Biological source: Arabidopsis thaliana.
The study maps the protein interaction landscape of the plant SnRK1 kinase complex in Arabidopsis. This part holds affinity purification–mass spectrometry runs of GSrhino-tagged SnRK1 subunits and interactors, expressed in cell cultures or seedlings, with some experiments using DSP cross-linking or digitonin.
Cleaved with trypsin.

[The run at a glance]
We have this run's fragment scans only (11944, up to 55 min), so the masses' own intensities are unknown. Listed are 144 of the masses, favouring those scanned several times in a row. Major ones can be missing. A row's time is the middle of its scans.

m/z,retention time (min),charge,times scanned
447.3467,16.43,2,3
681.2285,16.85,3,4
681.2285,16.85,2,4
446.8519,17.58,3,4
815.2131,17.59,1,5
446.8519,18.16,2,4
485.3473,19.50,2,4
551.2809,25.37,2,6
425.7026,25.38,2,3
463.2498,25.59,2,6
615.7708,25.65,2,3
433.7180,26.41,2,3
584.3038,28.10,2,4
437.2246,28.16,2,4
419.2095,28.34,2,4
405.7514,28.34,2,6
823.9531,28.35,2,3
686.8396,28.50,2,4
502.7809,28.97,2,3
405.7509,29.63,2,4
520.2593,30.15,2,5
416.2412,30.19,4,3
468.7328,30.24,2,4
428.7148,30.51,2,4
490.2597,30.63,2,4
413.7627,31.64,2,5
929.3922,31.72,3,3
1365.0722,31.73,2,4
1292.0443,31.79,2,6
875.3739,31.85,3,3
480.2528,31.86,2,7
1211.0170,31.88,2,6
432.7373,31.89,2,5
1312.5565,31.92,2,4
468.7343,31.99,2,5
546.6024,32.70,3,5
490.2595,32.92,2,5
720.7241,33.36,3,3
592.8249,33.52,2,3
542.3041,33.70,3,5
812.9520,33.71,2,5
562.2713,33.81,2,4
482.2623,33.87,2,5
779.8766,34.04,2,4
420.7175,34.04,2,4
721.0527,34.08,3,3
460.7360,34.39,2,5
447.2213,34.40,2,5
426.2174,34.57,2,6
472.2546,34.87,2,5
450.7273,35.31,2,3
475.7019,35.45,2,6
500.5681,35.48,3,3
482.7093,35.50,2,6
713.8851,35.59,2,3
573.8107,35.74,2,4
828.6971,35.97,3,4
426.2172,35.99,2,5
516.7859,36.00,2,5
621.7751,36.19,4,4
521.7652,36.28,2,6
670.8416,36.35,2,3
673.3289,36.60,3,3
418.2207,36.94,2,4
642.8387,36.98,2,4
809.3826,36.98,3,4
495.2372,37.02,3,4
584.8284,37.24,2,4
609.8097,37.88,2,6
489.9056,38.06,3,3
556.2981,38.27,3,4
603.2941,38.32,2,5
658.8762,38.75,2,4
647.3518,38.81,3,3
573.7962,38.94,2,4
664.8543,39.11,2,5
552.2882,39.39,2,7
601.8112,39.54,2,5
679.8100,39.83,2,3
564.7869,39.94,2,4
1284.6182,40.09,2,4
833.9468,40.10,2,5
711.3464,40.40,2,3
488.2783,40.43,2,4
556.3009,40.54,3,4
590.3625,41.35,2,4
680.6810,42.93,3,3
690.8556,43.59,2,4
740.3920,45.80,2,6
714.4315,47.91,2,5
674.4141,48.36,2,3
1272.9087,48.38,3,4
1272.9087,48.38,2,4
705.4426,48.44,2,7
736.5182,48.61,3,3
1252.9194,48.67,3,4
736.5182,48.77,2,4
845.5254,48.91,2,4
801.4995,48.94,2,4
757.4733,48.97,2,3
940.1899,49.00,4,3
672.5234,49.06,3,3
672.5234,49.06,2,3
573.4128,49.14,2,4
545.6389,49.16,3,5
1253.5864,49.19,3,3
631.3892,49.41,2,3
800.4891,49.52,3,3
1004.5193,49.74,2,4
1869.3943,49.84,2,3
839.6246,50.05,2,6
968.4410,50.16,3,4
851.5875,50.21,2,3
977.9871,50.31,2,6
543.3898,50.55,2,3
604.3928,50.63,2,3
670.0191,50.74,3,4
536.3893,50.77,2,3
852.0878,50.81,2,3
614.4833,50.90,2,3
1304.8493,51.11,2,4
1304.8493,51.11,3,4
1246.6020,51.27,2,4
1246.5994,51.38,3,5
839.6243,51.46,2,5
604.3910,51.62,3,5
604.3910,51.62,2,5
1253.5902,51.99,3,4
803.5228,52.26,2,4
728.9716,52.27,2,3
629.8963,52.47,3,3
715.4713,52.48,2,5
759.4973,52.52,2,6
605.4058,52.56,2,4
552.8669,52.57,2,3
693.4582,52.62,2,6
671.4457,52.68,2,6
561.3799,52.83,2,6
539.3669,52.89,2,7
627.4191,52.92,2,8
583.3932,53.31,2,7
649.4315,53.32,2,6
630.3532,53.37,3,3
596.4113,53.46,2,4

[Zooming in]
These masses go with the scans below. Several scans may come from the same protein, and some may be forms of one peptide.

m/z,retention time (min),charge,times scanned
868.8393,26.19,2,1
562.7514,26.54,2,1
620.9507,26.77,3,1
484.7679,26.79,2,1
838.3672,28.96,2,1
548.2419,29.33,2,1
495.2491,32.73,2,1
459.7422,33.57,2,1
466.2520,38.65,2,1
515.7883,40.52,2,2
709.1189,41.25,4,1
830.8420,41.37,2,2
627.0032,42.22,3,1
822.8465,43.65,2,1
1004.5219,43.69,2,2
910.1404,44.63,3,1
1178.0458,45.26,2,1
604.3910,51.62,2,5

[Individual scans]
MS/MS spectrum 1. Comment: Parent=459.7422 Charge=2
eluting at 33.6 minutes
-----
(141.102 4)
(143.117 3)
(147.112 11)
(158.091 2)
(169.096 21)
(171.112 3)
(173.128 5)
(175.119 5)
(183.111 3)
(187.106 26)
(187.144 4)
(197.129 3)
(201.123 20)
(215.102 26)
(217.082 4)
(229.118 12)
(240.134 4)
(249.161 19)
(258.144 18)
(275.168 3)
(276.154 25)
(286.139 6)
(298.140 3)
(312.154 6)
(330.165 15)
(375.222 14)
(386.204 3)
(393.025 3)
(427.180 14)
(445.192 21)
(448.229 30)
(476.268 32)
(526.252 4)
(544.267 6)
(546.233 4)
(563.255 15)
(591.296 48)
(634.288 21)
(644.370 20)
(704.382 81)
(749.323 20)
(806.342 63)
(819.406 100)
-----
Sequences that fit:
- VDIDTVEK (almost certain)
Assignments: y1+ at 147.112, int(TV-CO) at 173.128, int(TV-H2O) at 183.111, a2+ at 187.106, int(TV) at 201.123, b2+ at 215.102, int(DT) at 217.082, int(DI) at 229.118, y2-H2O+ at 258.144, y2+ at 276.154, int(IDT-H2O) at 312.154, int(IDT) at 330.165, y3+ at 375.222, int(DIDT) at 445.192, y4+ at 476.268, b5-H2O+ at 526.252, y5+ at 591.296, y6+ at 704.382, y7+ at 819.406

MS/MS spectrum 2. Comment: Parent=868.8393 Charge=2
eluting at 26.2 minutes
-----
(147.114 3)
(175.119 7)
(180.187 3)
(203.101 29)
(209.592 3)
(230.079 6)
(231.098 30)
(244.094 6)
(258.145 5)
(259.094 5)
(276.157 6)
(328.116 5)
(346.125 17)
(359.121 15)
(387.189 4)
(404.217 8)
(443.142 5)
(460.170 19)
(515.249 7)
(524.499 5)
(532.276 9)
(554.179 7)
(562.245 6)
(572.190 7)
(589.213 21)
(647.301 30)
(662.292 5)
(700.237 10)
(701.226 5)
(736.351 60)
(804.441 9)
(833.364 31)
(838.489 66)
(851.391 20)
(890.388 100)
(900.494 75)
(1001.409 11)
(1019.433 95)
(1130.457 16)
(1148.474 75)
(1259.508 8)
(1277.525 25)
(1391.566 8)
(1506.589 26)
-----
Sequences that fit:
- TEDNEEEGGEDQQEK (almost certain)
Assignments: y1+ at 147.114, a2+ at 203.101, int(DN) at 230.079, b2+ at 231.098, int(NE) at 244.094, y2-H2O+ at 258.145, int(EE) at 259.094, y2+ at 276.157, b3-H2O+ at 328.116, b3+ at 346.125, int(EDN) at 359.121, y3-NH3+ at 387.189, y3+ at 404.217, b4-NH3+ at 443.142, b4+ at 460.170, y4-NH3+ at 515.249, y4+ at 532.276, b5-NH3+ at 572.190, b5+ at 589.213, y5+ at 647.301, b6-NH3+ at 701.226, y7+ at 833.364, y8+ at 890.388, y9+ at 1019.433, y10-H2O+ at 1130.457, y10+ at 1148.474, y11-H2O+ at 1259.508, y11+ at 1277.525, y12+ at 1391.566, y13+ at 1506.589

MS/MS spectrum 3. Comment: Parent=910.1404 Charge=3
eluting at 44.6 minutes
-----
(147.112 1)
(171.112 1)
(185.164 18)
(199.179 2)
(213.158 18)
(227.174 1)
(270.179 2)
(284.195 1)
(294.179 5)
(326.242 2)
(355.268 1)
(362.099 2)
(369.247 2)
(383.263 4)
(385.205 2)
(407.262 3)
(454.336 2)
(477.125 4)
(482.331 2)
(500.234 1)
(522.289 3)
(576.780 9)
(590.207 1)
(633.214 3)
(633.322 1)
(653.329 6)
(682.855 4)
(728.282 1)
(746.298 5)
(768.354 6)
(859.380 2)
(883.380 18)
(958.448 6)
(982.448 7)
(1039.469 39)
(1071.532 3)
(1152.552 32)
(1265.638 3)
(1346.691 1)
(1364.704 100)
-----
Sequences that fit: unassigned

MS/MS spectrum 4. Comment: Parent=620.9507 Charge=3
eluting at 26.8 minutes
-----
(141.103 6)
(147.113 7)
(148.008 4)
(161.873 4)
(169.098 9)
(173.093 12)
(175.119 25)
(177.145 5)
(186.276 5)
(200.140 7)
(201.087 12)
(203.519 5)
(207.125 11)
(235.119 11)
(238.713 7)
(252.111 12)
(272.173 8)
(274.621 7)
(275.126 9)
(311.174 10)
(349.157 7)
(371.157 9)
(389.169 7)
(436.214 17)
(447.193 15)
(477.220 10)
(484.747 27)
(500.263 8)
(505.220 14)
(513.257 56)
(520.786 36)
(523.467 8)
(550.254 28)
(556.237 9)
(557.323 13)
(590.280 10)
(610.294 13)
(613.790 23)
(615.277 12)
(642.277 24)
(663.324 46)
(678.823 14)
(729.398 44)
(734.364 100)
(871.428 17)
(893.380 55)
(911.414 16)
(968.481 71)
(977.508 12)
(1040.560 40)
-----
Sequences that fit:
- (pyro)-QQQHHHNPHAYNNPR (almost certain)
Assignments: y1+ at 175.119, int(PH-CO) at 207.125, int(PH) at 235.119, int(HN) at 252.111, y2+ at 272.173, int(HH) at 275.126, int(HHN) at 389.169, y7++ at 436.214, b7++ at 447.193, a4+ at 477.220, y8++ at 484.747, y4+ at 500.263, b4+ at 505.220, y10++ at 610.294, prec-NH3+++ at 615.277, b5+ at 642.277, y5+ at 663.324, y11++ at 678.823, y6+ at 734.364, y7+ at 871.428, b7+ at 893.380, y8+ at 968.481

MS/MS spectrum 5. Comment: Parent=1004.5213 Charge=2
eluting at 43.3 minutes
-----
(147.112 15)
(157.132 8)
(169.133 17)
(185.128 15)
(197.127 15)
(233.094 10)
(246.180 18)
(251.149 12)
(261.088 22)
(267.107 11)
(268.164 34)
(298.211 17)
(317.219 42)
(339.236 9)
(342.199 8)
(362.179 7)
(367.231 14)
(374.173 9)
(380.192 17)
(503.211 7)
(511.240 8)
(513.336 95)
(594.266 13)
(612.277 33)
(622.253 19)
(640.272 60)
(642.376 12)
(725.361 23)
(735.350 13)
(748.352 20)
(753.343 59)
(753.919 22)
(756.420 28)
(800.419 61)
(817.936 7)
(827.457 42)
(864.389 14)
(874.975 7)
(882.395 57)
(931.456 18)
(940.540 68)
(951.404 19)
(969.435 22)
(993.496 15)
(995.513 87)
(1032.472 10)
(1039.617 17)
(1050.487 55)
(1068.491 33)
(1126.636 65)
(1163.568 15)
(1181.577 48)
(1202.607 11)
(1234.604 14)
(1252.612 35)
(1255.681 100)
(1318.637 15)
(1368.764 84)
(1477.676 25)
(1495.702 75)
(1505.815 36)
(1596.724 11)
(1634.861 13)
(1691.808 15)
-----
Sequences that fit:
- EMLEHLESVLANEPVAVK (almost certain)
Assignments: y1+ at 147.112, int(LA-CO) at 157.132, int(PV-CO) at 169.133, int(LA) at 185.128, int(PV) at 197.127, a2+ at 233.094, y2+ at 246.180, int(HL) at 251.149, b2+ at 261.088, int(EH) at 267.107, int(PVA) at 268.164, y3+ at 317.219, int(LEH-H2O) at 362.179, int(PVAV) at 367.231, b3+ at 374.173, int(LEH) at 380.192, b4+ at 503.211, y5+ at 513.336, a5+ at 612.277, b5-H2O+ at 622.253, b5+ at 640.272, y6+ at 642.376, b6-H2O+ at 735.350, b13++ at 748.352, y7+ at 756.420, y15++ at 817.936, y8+ at 827.457, b7-H2O+ at 864.389, b7+ at 882.395, b17++ at 931.456, y9+ at 940.540, b8+ at 969.435, prec-H2O++ at 995.513, y10+ at 1039.617, b9-H2O+ at 1050.487, b9+ at 1068.491, y11+ at 1126.636, b10-H2O+ at 1163.568, b10+ at 1181.577, b11-H2O+ at 1234.604, b11+ at 1252.612, y12+ at 1255.681, y13+ at 1368.764, b13-H2O+ at 1477.676, b13+ at 1495.702, y14+ at 1505.815, y15+ at 1634.861, b15+ at 1691.808

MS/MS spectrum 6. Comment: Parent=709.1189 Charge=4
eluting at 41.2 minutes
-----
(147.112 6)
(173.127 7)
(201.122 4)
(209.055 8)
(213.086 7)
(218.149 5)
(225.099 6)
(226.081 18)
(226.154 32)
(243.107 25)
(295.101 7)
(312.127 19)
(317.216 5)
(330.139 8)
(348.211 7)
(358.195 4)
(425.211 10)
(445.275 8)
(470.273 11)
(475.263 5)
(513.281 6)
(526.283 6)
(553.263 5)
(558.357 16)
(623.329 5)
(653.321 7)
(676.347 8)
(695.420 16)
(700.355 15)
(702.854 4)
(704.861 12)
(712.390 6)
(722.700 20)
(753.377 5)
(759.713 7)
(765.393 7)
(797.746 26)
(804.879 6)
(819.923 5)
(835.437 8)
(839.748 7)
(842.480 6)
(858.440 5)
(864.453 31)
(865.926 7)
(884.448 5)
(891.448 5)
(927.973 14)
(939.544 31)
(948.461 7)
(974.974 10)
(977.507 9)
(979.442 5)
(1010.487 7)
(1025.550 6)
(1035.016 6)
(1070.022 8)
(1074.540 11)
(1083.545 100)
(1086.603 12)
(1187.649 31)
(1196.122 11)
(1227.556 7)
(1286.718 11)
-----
Sequences that fit:
- NQSLPKPDVSEQSHVTFPFHLQVAK (almost certain)
Assignments: y1+ at 147.112, y2-NH3+ at 201.122, int(PD) at 213.086, y2+ at 218.149, b2-H2O+ at 225.099, b2-NH3+ at 226.081, int(PK) at 226.154, b2+ at 243.107, b3-H2O+ at 312.127, y3+ at 317.216, b3+ at 330.139, y6++ at 348.211, b4-H2O+ at 425.211, y4+ at 445.275, y8++ at 470.273, y12+++ at 475.263, y5+ at 558.357, int(PFHLQ) at 623.329, b12-H2O++ at 653.321, y6+ at 695.420, prec-NH3++++ at 704.861, y12++ at 712.390, y19+++ at 722.700, y20+++ at 765.393, y21+++ at 797.746, y22+++ at 835.437, b22+++ at 839.748, y7+ at 842.480, y23+++ at 864.453, y16++ at 927.973, y8+ at 939.544, y17++ at 977.507, y18++ at 1035.016, b19++ at 1070.022, y19-H2O++ at 1074.540, y19++ at 1083.545, y9+ at 1086.603, y10+ at 1187.649, y21++ at 1196.122, y11+ at 1286.718

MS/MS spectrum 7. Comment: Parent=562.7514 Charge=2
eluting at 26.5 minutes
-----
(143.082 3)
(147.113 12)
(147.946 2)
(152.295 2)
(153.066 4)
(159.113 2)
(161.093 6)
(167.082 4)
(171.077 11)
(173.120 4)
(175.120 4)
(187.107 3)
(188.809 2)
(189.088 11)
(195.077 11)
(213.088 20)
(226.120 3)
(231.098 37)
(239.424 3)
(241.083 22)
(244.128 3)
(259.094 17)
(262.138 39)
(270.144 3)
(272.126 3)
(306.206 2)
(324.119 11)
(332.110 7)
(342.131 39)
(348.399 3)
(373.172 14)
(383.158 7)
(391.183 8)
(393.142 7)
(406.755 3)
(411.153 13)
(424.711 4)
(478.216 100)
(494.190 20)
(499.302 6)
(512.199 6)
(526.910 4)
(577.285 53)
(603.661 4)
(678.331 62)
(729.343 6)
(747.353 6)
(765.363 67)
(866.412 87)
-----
Sequences that fit:
- EETSTVSEDK (almost certain)
Assignments: y1+ at 147.113, int(VS-CO) at 159.113, int(TS-CO) at 161.093, int(TS-H2O) at 171.077, int(VS) at 187.107, int(TS) at 189.088, a2+ at 231.098, b2-H2O+ at 241.083, y2-H2O+ at 244.128, b2+ at 259.094, y2+ at 262.138, int(SED) at 332.110, b3-H2O+ at 342.131, y3-H2O+ at 373.172, y3+ at 391.183, y4+ at 478.216, y5+ at 577.285, y6+ at 678.331, y7-H2O+ at 747.353, y7+ at 765.363, y8+ at 866.412

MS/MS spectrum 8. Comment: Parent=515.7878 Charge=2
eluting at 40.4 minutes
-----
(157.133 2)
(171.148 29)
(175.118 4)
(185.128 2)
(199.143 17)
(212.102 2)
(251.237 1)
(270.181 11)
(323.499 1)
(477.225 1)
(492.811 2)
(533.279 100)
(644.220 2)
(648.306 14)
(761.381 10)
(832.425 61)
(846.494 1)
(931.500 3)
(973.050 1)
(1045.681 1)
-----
Sequences that fit:
- VVALDPNFR (almost certain)
Assignments: int(AL-CO) at 157.133, a2+ at 171.148, y1+ at 175.118, int(AL) at 185.128, b2+ at 199.143, int(PN) at 212.102, b3+ at 270.181, y4+ at 533.279, y5+ at 648.306, y7+ at 832.425, y8+ at 931.500

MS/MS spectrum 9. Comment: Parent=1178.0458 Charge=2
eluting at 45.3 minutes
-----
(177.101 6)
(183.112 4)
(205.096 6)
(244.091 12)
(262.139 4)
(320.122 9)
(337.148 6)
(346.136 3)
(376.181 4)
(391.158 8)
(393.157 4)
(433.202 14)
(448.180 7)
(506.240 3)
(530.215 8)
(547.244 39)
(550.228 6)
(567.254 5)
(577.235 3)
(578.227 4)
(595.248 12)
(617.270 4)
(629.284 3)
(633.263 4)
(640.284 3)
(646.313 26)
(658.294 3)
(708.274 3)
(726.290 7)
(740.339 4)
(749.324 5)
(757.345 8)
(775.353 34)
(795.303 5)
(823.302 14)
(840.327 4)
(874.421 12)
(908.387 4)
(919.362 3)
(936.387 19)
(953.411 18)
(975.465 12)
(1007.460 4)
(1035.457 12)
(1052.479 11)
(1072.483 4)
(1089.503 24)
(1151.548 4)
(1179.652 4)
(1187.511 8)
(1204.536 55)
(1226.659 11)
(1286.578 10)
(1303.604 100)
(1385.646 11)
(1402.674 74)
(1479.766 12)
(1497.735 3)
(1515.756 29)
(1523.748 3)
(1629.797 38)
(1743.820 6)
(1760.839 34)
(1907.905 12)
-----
Sequences that fit:
- GFDQFMNLVVDNTVEVNGNDK (almost certain)
Assignments: a2+ at 177.101, b2+ at 205.096, int(DQ) at 244.091, y2+ at 262.139, b3+ at 320.122, y3+ at 376.181, int(FDQ) at 391.158, int(FMN) at 393.157, y4+ at 433.202, b4+ at 448.180, int(FMNL) at 506.240, y5-NH3+ at 530.215, y5+ at 547.244, a5+ at 567.254, b5-H2O+ at 577.235, b5+ at 595.248, y6-NH3+ at 629.284, y6+ at 646.313, b6-H2O+ at 708.274, b6+ at 726.290, y7-H2O+ at 757.345, y7+ at 775.353, b7-NH3+ at 823.302, b7+ at 840.327, y8+ at 874.421, b8-NH3+ at 936.387, b8+ at 953.411, y9+ at 975.465, b9-NH3+ at 1035.457, b9+ at 1052.479, y10-NH3+ at 1072.483, y10+ at 1089.503, b10+ at 1151.548, y11-NH3+ at 1187.511, y11+ at 1204.536, y12-NH3+ at 1286.578, y12+ at 1303.604, y13-NH3+ at 1385.646, y13+ at 1402.674, y14-H2O+ at 1497.735, y14+ at 1515.756, y15+ at 1629.797, y16-NH3+ at 1743.820, y16+ at 1760.839, y17+ at 1907.905

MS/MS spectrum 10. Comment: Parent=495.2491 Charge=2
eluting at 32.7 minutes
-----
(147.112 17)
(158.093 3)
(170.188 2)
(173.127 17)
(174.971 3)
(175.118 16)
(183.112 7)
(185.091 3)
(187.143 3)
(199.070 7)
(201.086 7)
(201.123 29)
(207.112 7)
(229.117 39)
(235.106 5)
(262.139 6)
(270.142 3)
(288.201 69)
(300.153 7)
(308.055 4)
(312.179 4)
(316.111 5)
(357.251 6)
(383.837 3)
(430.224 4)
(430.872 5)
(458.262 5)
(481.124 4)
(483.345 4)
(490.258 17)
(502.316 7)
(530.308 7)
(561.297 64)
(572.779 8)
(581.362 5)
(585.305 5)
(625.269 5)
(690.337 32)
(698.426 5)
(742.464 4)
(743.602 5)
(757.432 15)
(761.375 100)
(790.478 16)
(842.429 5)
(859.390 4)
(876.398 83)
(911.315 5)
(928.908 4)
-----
Sequences that fit:
- IDAEASDLR (almost certain)
Assignments: y1-NH3+ at 158.093, y1+ at 175.118, int(AE) at 201.086, a2+ at 201.123, b2+ at 229.117, y2+ at 288.201, b3+ at 300.153, int(DAE) at 316.111, y4+ at 490.258, y5+ at 561.297, y6+ at 690.337, y7+ at 761.375, y8+ at 876.398

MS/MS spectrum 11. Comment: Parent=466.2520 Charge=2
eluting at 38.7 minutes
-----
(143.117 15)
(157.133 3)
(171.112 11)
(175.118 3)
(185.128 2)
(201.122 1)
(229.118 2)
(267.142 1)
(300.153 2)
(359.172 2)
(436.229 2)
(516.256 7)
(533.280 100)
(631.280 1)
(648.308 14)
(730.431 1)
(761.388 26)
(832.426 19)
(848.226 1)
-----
Compared with scan 8, this peptide measures about 99.07 Da lighter. The peaks in common include that scan's y1+, y4+, y5+ and y7+. Shifted by that mass: that scan's b3+ to 171.112 (b2+ here).
Sequences that fit:
- VALDPNFR (almost certain)
Assignments: a2+ at 143.117, int(AL-CO) at 157.133, b2+ at 171.112, y1+ at 175.118, int(AL) at 185.128, int(LD-CO) at 201.122, int(LD) at 229.118, y4++ at 267.142, int(ALD) at 300.153, int(PNF) at 359.172, y3+ at 436.229, y4-NH3+ at 516.256, y4+ at 533.280, y5-NH3+ at 631.280, y5+ at 648.308, y6+ at 761.388, y7+ at 832.426

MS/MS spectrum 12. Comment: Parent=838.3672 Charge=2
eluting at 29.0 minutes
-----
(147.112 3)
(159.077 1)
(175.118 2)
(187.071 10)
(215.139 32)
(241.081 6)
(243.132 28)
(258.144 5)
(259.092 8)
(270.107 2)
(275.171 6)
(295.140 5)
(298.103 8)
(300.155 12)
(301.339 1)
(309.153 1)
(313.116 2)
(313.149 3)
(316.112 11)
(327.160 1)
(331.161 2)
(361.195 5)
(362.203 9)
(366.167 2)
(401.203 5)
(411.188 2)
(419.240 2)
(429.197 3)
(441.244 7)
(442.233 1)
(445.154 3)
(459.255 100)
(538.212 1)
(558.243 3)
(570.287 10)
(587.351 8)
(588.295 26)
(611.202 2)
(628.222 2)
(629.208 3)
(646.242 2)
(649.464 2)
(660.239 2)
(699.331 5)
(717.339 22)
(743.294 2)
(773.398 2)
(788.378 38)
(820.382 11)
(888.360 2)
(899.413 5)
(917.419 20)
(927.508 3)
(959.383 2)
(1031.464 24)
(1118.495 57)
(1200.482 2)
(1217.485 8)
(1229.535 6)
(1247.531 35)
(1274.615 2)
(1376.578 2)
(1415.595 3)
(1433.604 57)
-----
Sequences that fit:
- LEGEESNEAEEPSQK (almost certain)
Assignments: y1+ at 147.112, int(EG-CO) at 159.077, int(EG) at 187.071, a2+ at 215.139, int(EE-H2O) at 241.081, b2+ at 243.132, y2-NH3+ at 258.144, int(EE) at 259.092, y2+ at 275.171, int(PSQ-H2O) at 295.140, int(EGE-H2O) at 298.103, b3+ at 300.155, int(PSQ) at 313.149, int(EGE) at 316.112, y3+ at 362.203, a4+ at 401.203, b4-H2O+ at 411.188, b4+ at 429.197, y4-H2O+ at 441.244, y4-NH3+ at 442.233, int(EGEE) at 445.154, y4+ at 459.255, b5+ at 558.243, y5-H2O+ at 570.287, y5+ at 588.295, y6-H2O+ at 699.331, y6+ at 717.339, y7+ at 788.378, b8+ at 888.360, y8-H2O+ at 899.413, y8+ at 917.419, b9+ at 959.383, y9+ at 1031.464, y10+ at 1118.495, b11+ at 1217.485, y11-H2O+ at 1229.535, y11+ at 1247.531, y12+ at 1376.578, y13-H2O+ at 1415.595, y13+ at 1433.604

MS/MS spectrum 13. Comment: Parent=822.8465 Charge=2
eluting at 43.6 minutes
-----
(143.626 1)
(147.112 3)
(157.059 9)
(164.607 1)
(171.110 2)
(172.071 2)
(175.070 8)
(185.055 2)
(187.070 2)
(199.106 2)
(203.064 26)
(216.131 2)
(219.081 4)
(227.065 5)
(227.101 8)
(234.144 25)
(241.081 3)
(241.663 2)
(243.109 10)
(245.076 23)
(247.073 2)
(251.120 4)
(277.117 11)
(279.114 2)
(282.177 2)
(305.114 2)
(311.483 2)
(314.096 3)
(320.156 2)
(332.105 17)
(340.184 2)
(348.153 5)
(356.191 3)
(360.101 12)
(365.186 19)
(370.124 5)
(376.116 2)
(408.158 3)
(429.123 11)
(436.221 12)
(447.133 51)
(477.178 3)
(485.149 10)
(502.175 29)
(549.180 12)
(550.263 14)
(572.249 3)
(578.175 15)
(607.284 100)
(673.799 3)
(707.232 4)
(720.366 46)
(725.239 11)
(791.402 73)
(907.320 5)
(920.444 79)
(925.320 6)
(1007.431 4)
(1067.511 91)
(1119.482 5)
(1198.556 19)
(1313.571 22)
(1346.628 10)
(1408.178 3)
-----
Sequences that fit:
- SDEDMFEAIGNAMSK (almost certain)
Assignments: y1+ at 147.112, int(IG) at 171.110, int(GN) at 172.071, a2+ at 175.070, b2-H2O+ at 185.055, b2+ at 203.064, y2-H2O+ at 216.131, int(DE-H2O) at 227.065, y2+ at 234.144, int(GNA) at 243.109, int(DE) at 245.076, int(DM) at 247.073, int(MF-CO) at 251.120, int(FE) at 277.117, int(MF) at 279.114, b3-H2O+ at 314.096, b3+ at 332.105, y3-NH3+ at 348.153, int(AIGN) at 356.191, int(DED) at 360.101, y3+ at 365.186, int(EDM) at 376.116, int(MFE) at 408.158, b4-H2O+ at 429.123, y4+ at 436.221, b4+ at 447.133, y5+ at 550.263, b5+ at 578.175, y6+ at 607.284, b6-H2O+ at 707.232, y7+ at 720.366, b6+ at 725.239, y8+ at 791.402, y9+ at 920.444, b8+ at 925.320, y10+ at 1067.511, y11+ at 1198.556, y12+ at 1313.571

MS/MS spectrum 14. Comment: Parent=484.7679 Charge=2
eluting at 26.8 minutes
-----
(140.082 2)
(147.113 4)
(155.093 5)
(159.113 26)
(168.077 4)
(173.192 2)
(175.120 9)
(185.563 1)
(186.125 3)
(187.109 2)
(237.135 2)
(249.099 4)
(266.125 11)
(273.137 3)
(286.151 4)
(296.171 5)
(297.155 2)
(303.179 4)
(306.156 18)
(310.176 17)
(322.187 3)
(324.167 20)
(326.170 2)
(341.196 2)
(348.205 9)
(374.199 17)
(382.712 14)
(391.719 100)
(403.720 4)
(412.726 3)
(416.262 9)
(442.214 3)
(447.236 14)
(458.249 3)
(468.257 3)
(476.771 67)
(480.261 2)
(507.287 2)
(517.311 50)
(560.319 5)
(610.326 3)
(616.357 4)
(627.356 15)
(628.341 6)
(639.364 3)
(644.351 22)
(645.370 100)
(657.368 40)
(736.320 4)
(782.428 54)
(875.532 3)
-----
Sequences that fit:
- SVHQTIQR (almost certain)
Assignments: a2+ at 159.113, y1+ at 175.120, b2+ at 187.109, int(VH) at 237.135, int(HQ) at 266.125, y2-NH3+ at 286.151, a3+ at 296.171, y2+ at 303.179, b3-H2O+ at 306.156, b3+ at 324.167, y6-H2O++ at 382.712, y6++ at 391.719, y3+ at 416.262, int(HQTI) at 480.261, y4+ at 517.311, y5-H2O+ at 627.356, y5-NH3+ at 628.341, y5+ at 645.370, y6+ at 782.428

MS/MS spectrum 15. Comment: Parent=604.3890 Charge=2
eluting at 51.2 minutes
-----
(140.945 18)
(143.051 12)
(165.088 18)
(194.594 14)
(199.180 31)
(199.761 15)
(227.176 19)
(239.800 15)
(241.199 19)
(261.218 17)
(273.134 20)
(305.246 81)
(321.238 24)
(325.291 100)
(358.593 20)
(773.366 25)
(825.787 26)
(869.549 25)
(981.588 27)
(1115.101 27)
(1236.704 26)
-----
Sequences that fit: no reliable match

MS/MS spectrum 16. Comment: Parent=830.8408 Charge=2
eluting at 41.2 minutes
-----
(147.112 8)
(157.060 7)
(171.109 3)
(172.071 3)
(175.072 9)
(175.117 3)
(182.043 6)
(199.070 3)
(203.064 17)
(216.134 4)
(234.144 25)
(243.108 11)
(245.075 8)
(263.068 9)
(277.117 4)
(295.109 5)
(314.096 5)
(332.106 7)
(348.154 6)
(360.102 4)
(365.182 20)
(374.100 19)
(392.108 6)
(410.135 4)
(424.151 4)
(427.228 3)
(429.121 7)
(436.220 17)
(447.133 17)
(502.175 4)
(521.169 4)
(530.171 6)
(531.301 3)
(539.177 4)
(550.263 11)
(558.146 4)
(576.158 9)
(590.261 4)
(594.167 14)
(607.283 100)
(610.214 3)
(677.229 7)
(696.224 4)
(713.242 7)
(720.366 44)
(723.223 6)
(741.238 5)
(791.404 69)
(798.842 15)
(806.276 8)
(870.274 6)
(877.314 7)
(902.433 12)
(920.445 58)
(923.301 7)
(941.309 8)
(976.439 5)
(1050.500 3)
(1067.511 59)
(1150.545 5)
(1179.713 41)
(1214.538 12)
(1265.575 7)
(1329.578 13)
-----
Against scan 13, this peptide measures about 15.99 Da heavier. The peaks in common include scan 13's y3+, y4+, y5+, y6+, y7+, y8+, y9+ and y10+. Shifted by that mass: scan 13's b5+ to 594.167, b6+ to 741.238, b8+ to 941.309, y11+ to 1214.538, y12+ to 1329.578.
Sequences that fit:
- SDEDM(ox)FEAIGNAMSK (almost certain)
Assignments: y1+ at 147.112, int(GN) at 172.071, a2+ at 175.072, b2+ at 203.064, y2-H2O+ at 216.134, y2+ at 234.144, int(GNA) at 243.108, int(DE) at 245.075, int(DM(ox)) at 263.068, int(FE) at 277.117, int(M(ox)F) at 295.109, b3-H2O+ at 314.096, b3+ at 332.106, y3-NH3+ at 348.154, int(DED) at 360.102, y3+ at 365.182, int(EDM(ox)-H2O) at 374.100, int(EDM(ox)) at 392.108, int(DM(ox)F) at 410.135, int(M(ox)FE) at 424.151, b4-H2O+ at 429.121, y4+ at 436.220, b4+ at 447.133, b5-CH4SO+ at 530.171, int(EDM(ox)F) at 539.177, y5+ at 550.263, b5-H2O+ at 576.158, y6-NH3+ at 590.261, b5+ at 594.167, y6+ at 607.283, a6+ at 713.242, y7+ at 720.366, b6-H2O+ at 723.223, b6+ at 741.238, y8+ at 791.404, prec-CH4SO++ at 798.842, b7-CH4SO+ at 806.276, b7+ at 870.274, b8-CH4SO+ at 877.314, y9-H2O+ at 902.433, y9+ at 920.445, b8-H2O+ at 923.301, b8+ at 941.309, y10+ at 1067.511, y11-CH4SO+ at 1150.545, y11+ at 1214.538, y12-CH4SO+ at 1265.575, y12+ at 1329.578

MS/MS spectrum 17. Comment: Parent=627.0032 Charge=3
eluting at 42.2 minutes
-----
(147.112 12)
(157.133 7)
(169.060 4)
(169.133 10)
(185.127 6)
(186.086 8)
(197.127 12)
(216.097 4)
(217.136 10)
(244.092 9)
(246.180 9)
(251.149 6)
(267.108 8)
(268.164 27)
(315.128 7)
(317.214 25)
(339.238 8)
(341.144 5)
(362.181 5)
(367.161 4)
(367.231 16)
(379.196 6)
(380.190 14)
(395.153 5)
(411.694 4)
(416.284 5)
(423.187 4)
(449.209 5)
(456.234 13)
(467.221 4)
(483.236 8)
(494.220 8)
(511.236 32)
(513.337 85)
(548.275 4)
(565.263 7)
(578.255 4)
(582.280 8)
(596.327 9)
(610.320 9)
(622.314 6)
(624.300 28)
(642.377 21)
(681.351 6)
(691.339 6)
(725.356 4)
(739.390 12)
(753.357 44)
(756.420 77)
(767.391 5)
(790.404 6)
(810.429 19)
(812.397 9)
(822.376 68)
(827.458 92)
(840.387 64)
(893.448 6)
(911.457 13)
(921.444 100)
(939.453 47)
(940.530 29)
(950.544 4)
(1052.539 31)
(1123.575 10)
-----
Relative to scan 5, this peptide measures about 129.04 Da lighter. The peaks in common include that scan's y1+, y2+, y3+, y5+, y6+, y7+ and y8+. Moved by the same mass: that scan's b7+ to 753.357 (b6+ here), b8+ to 840.387 (b7+ here), b9+ to 939.453 (b8+ here), b10+ to 1052.539 (b9+ here), b11+ to 1123.575 (b10+ here).
Sequences that fit:
- MLEHLESVLANEPVAVK (almost certain)
Assignments: y1+ at 147.112, int(LA-CO) at 157.133, int(PV-CO) at 169.133, int(LA) at 185.127, int(AN) at 186.086, int(PV) at 197.127, int(NE-CO) at 216.097, a2+ at 217.136, int(NE) at 244.092, y2+ at 246.180, int(HL) at 251.149, int(EH) at 267.108, int(PVA) at 268.164, int(ANE) at 315.128, y3+ at 317.214, int(NEP) at 341.144, int(LEH-H2O) at 362.181, int(PVAV) at 367.231, int(LEH) at 380.190, b7-H2O++ at 411.694, y4+ at 416.284, int(HLES) at 467.221, y5+ at 513.337, y6+ at 642.377, a6+ at 725.356, y7-NH3+ at 739.390, b6+ at 753.357, y7+ at 756.420, y8-NH3+ at 810.429, a7+ at 812.397, b7-H2O+ at 822.376, y8+ at 827.458, b7+ at 840.387, a8+ at 911.457, b8-H2O+ at 921.444, b8+ at 939.453, b9+ at 1052.539, b10+ at 1123.575

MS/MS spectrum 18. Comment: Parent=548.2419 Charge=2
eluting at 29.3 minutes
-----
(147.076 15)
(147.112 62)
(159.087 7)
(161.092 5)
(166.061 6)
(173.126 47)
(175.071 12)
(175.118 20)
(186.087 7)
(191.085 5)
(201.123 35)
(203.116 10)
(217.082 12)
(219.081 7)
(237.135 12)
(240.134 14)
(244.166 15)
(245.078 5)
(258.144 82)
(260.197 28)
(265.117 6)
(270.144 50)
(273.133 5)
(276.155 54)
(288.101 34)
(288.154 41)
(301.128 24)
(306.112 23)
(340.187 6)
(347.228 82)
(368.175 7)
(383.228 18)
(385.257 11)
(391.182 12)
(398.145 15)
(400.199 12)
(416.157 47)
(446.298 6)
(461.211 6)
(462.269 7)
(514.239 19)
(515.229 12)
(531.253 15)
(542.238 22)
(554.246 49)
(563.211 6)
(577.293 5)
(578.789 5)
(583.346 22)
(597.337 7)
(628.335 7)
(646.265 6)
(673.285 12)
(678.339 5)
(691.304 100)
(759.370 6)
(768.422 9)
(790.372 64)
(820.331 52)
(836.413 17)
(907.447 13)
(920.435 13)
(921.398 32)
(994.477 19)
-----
Sequences that fit:
- SSMVHYDEK (almost certain)
Assignments: a2+ at 147.076, y1+ at 147.112, b2+ at 175.071, int(SM-CO) at 191.085, int(DE-CO) at 217.082, int(SM) at 219.081, int(VH) at 237.135, int(DE) at 245.078, y2-H2O+ at 258.144, int(HY-CO) at 273.133, y2+ at 276.155, b3-H2O+ at 288.101, int(HY) at 301.128, b3+ at 306.112, int(MVH) at 368.175, y3+ at 391.182, int(VHY) at 400.199, int(HYD) at 416.157, y7++ at 461.211, b5+ at 542.238, y4+ at 554.246, y5+ at 691.304, y6+ at 790.372, b7+ at 820.331

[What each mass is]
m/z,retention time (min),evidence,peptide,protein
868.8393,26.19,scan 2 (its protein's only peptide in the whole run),TEDNEEEGGEDQQEK,WRKY23 (rests on one peptide)
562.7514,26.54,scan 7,EETSTVSEDK,GIP1L
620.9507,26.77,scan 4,(pyro)-QQQHHHNPHAYNNPR,UBA2A
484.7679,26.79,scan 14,SVHQTIQR,At5g13560 (Q8GY46)
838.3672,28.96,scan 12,LEGEESNEAEEPSQK,UBA2A
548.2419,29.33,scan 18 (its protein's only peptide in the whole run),SSMVHYDEK,ASB1 (or a close relative) (rests on one peptide)
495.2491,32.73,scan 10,IDAEASDLR,At5g13560 (Q8GY46)
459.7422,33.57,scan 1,VDIDTVEK,CCT5 (or a close relative)
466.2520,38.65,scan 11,VALDPNFR,TPS7 (or a close relative)
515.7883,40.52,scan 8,VVALDPNFR,TPS7 (or a close relative)
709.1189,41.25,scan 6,NQSLPKPDVSEQSHVTFPFHLQVAK,GIP1L
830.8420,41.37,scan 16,SDEDM(ox)FEAIGNAMSK,TPS7
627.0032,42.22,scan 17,MLEHLESVLANEPVAVK,TPS7
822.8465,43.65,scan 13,SDEDMFEAIGNAMSK,TPS7
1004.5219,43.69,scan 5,EMLEHLESVLANEPVAVK,TPS7
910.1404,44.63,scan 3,unknown,-
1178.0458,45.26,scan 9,GFDQFMNLVVDNTVEVNGNDK,At2g23930
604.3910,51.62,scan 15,unknown,-

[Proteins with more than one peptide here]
- Scans 4 and 12: 2 peptides of UBP1-associated protein 2A (UBA2A, Q9LES2). These scans cover residues 7-21 and 329-343 of its 478 residues.
- Scans 5, 8, 11, 13, 16 and 17: 5 peptides of Probable alpha,alpha-trehalose-phosphate synthase [UDP-forming] 7 (TPS7, Q9LMI0). These scans cover residues 561-569, 720-737 and 781-795 of its 851 residues. 2 of the peptides could also come from a close relative.
- Scans 6 and 7: 2 peptides of GBF-interacting protein 1-like (GIP1L, A4FVR1). These scans cover residues 185-209 and 270-279 of its 575 residues.
- Scans 10 and 14: 2 peptides of At5g13560 (At5g13560, Q8GY46). These scans cover residues 57-64 and 228-236 of its 679 residues.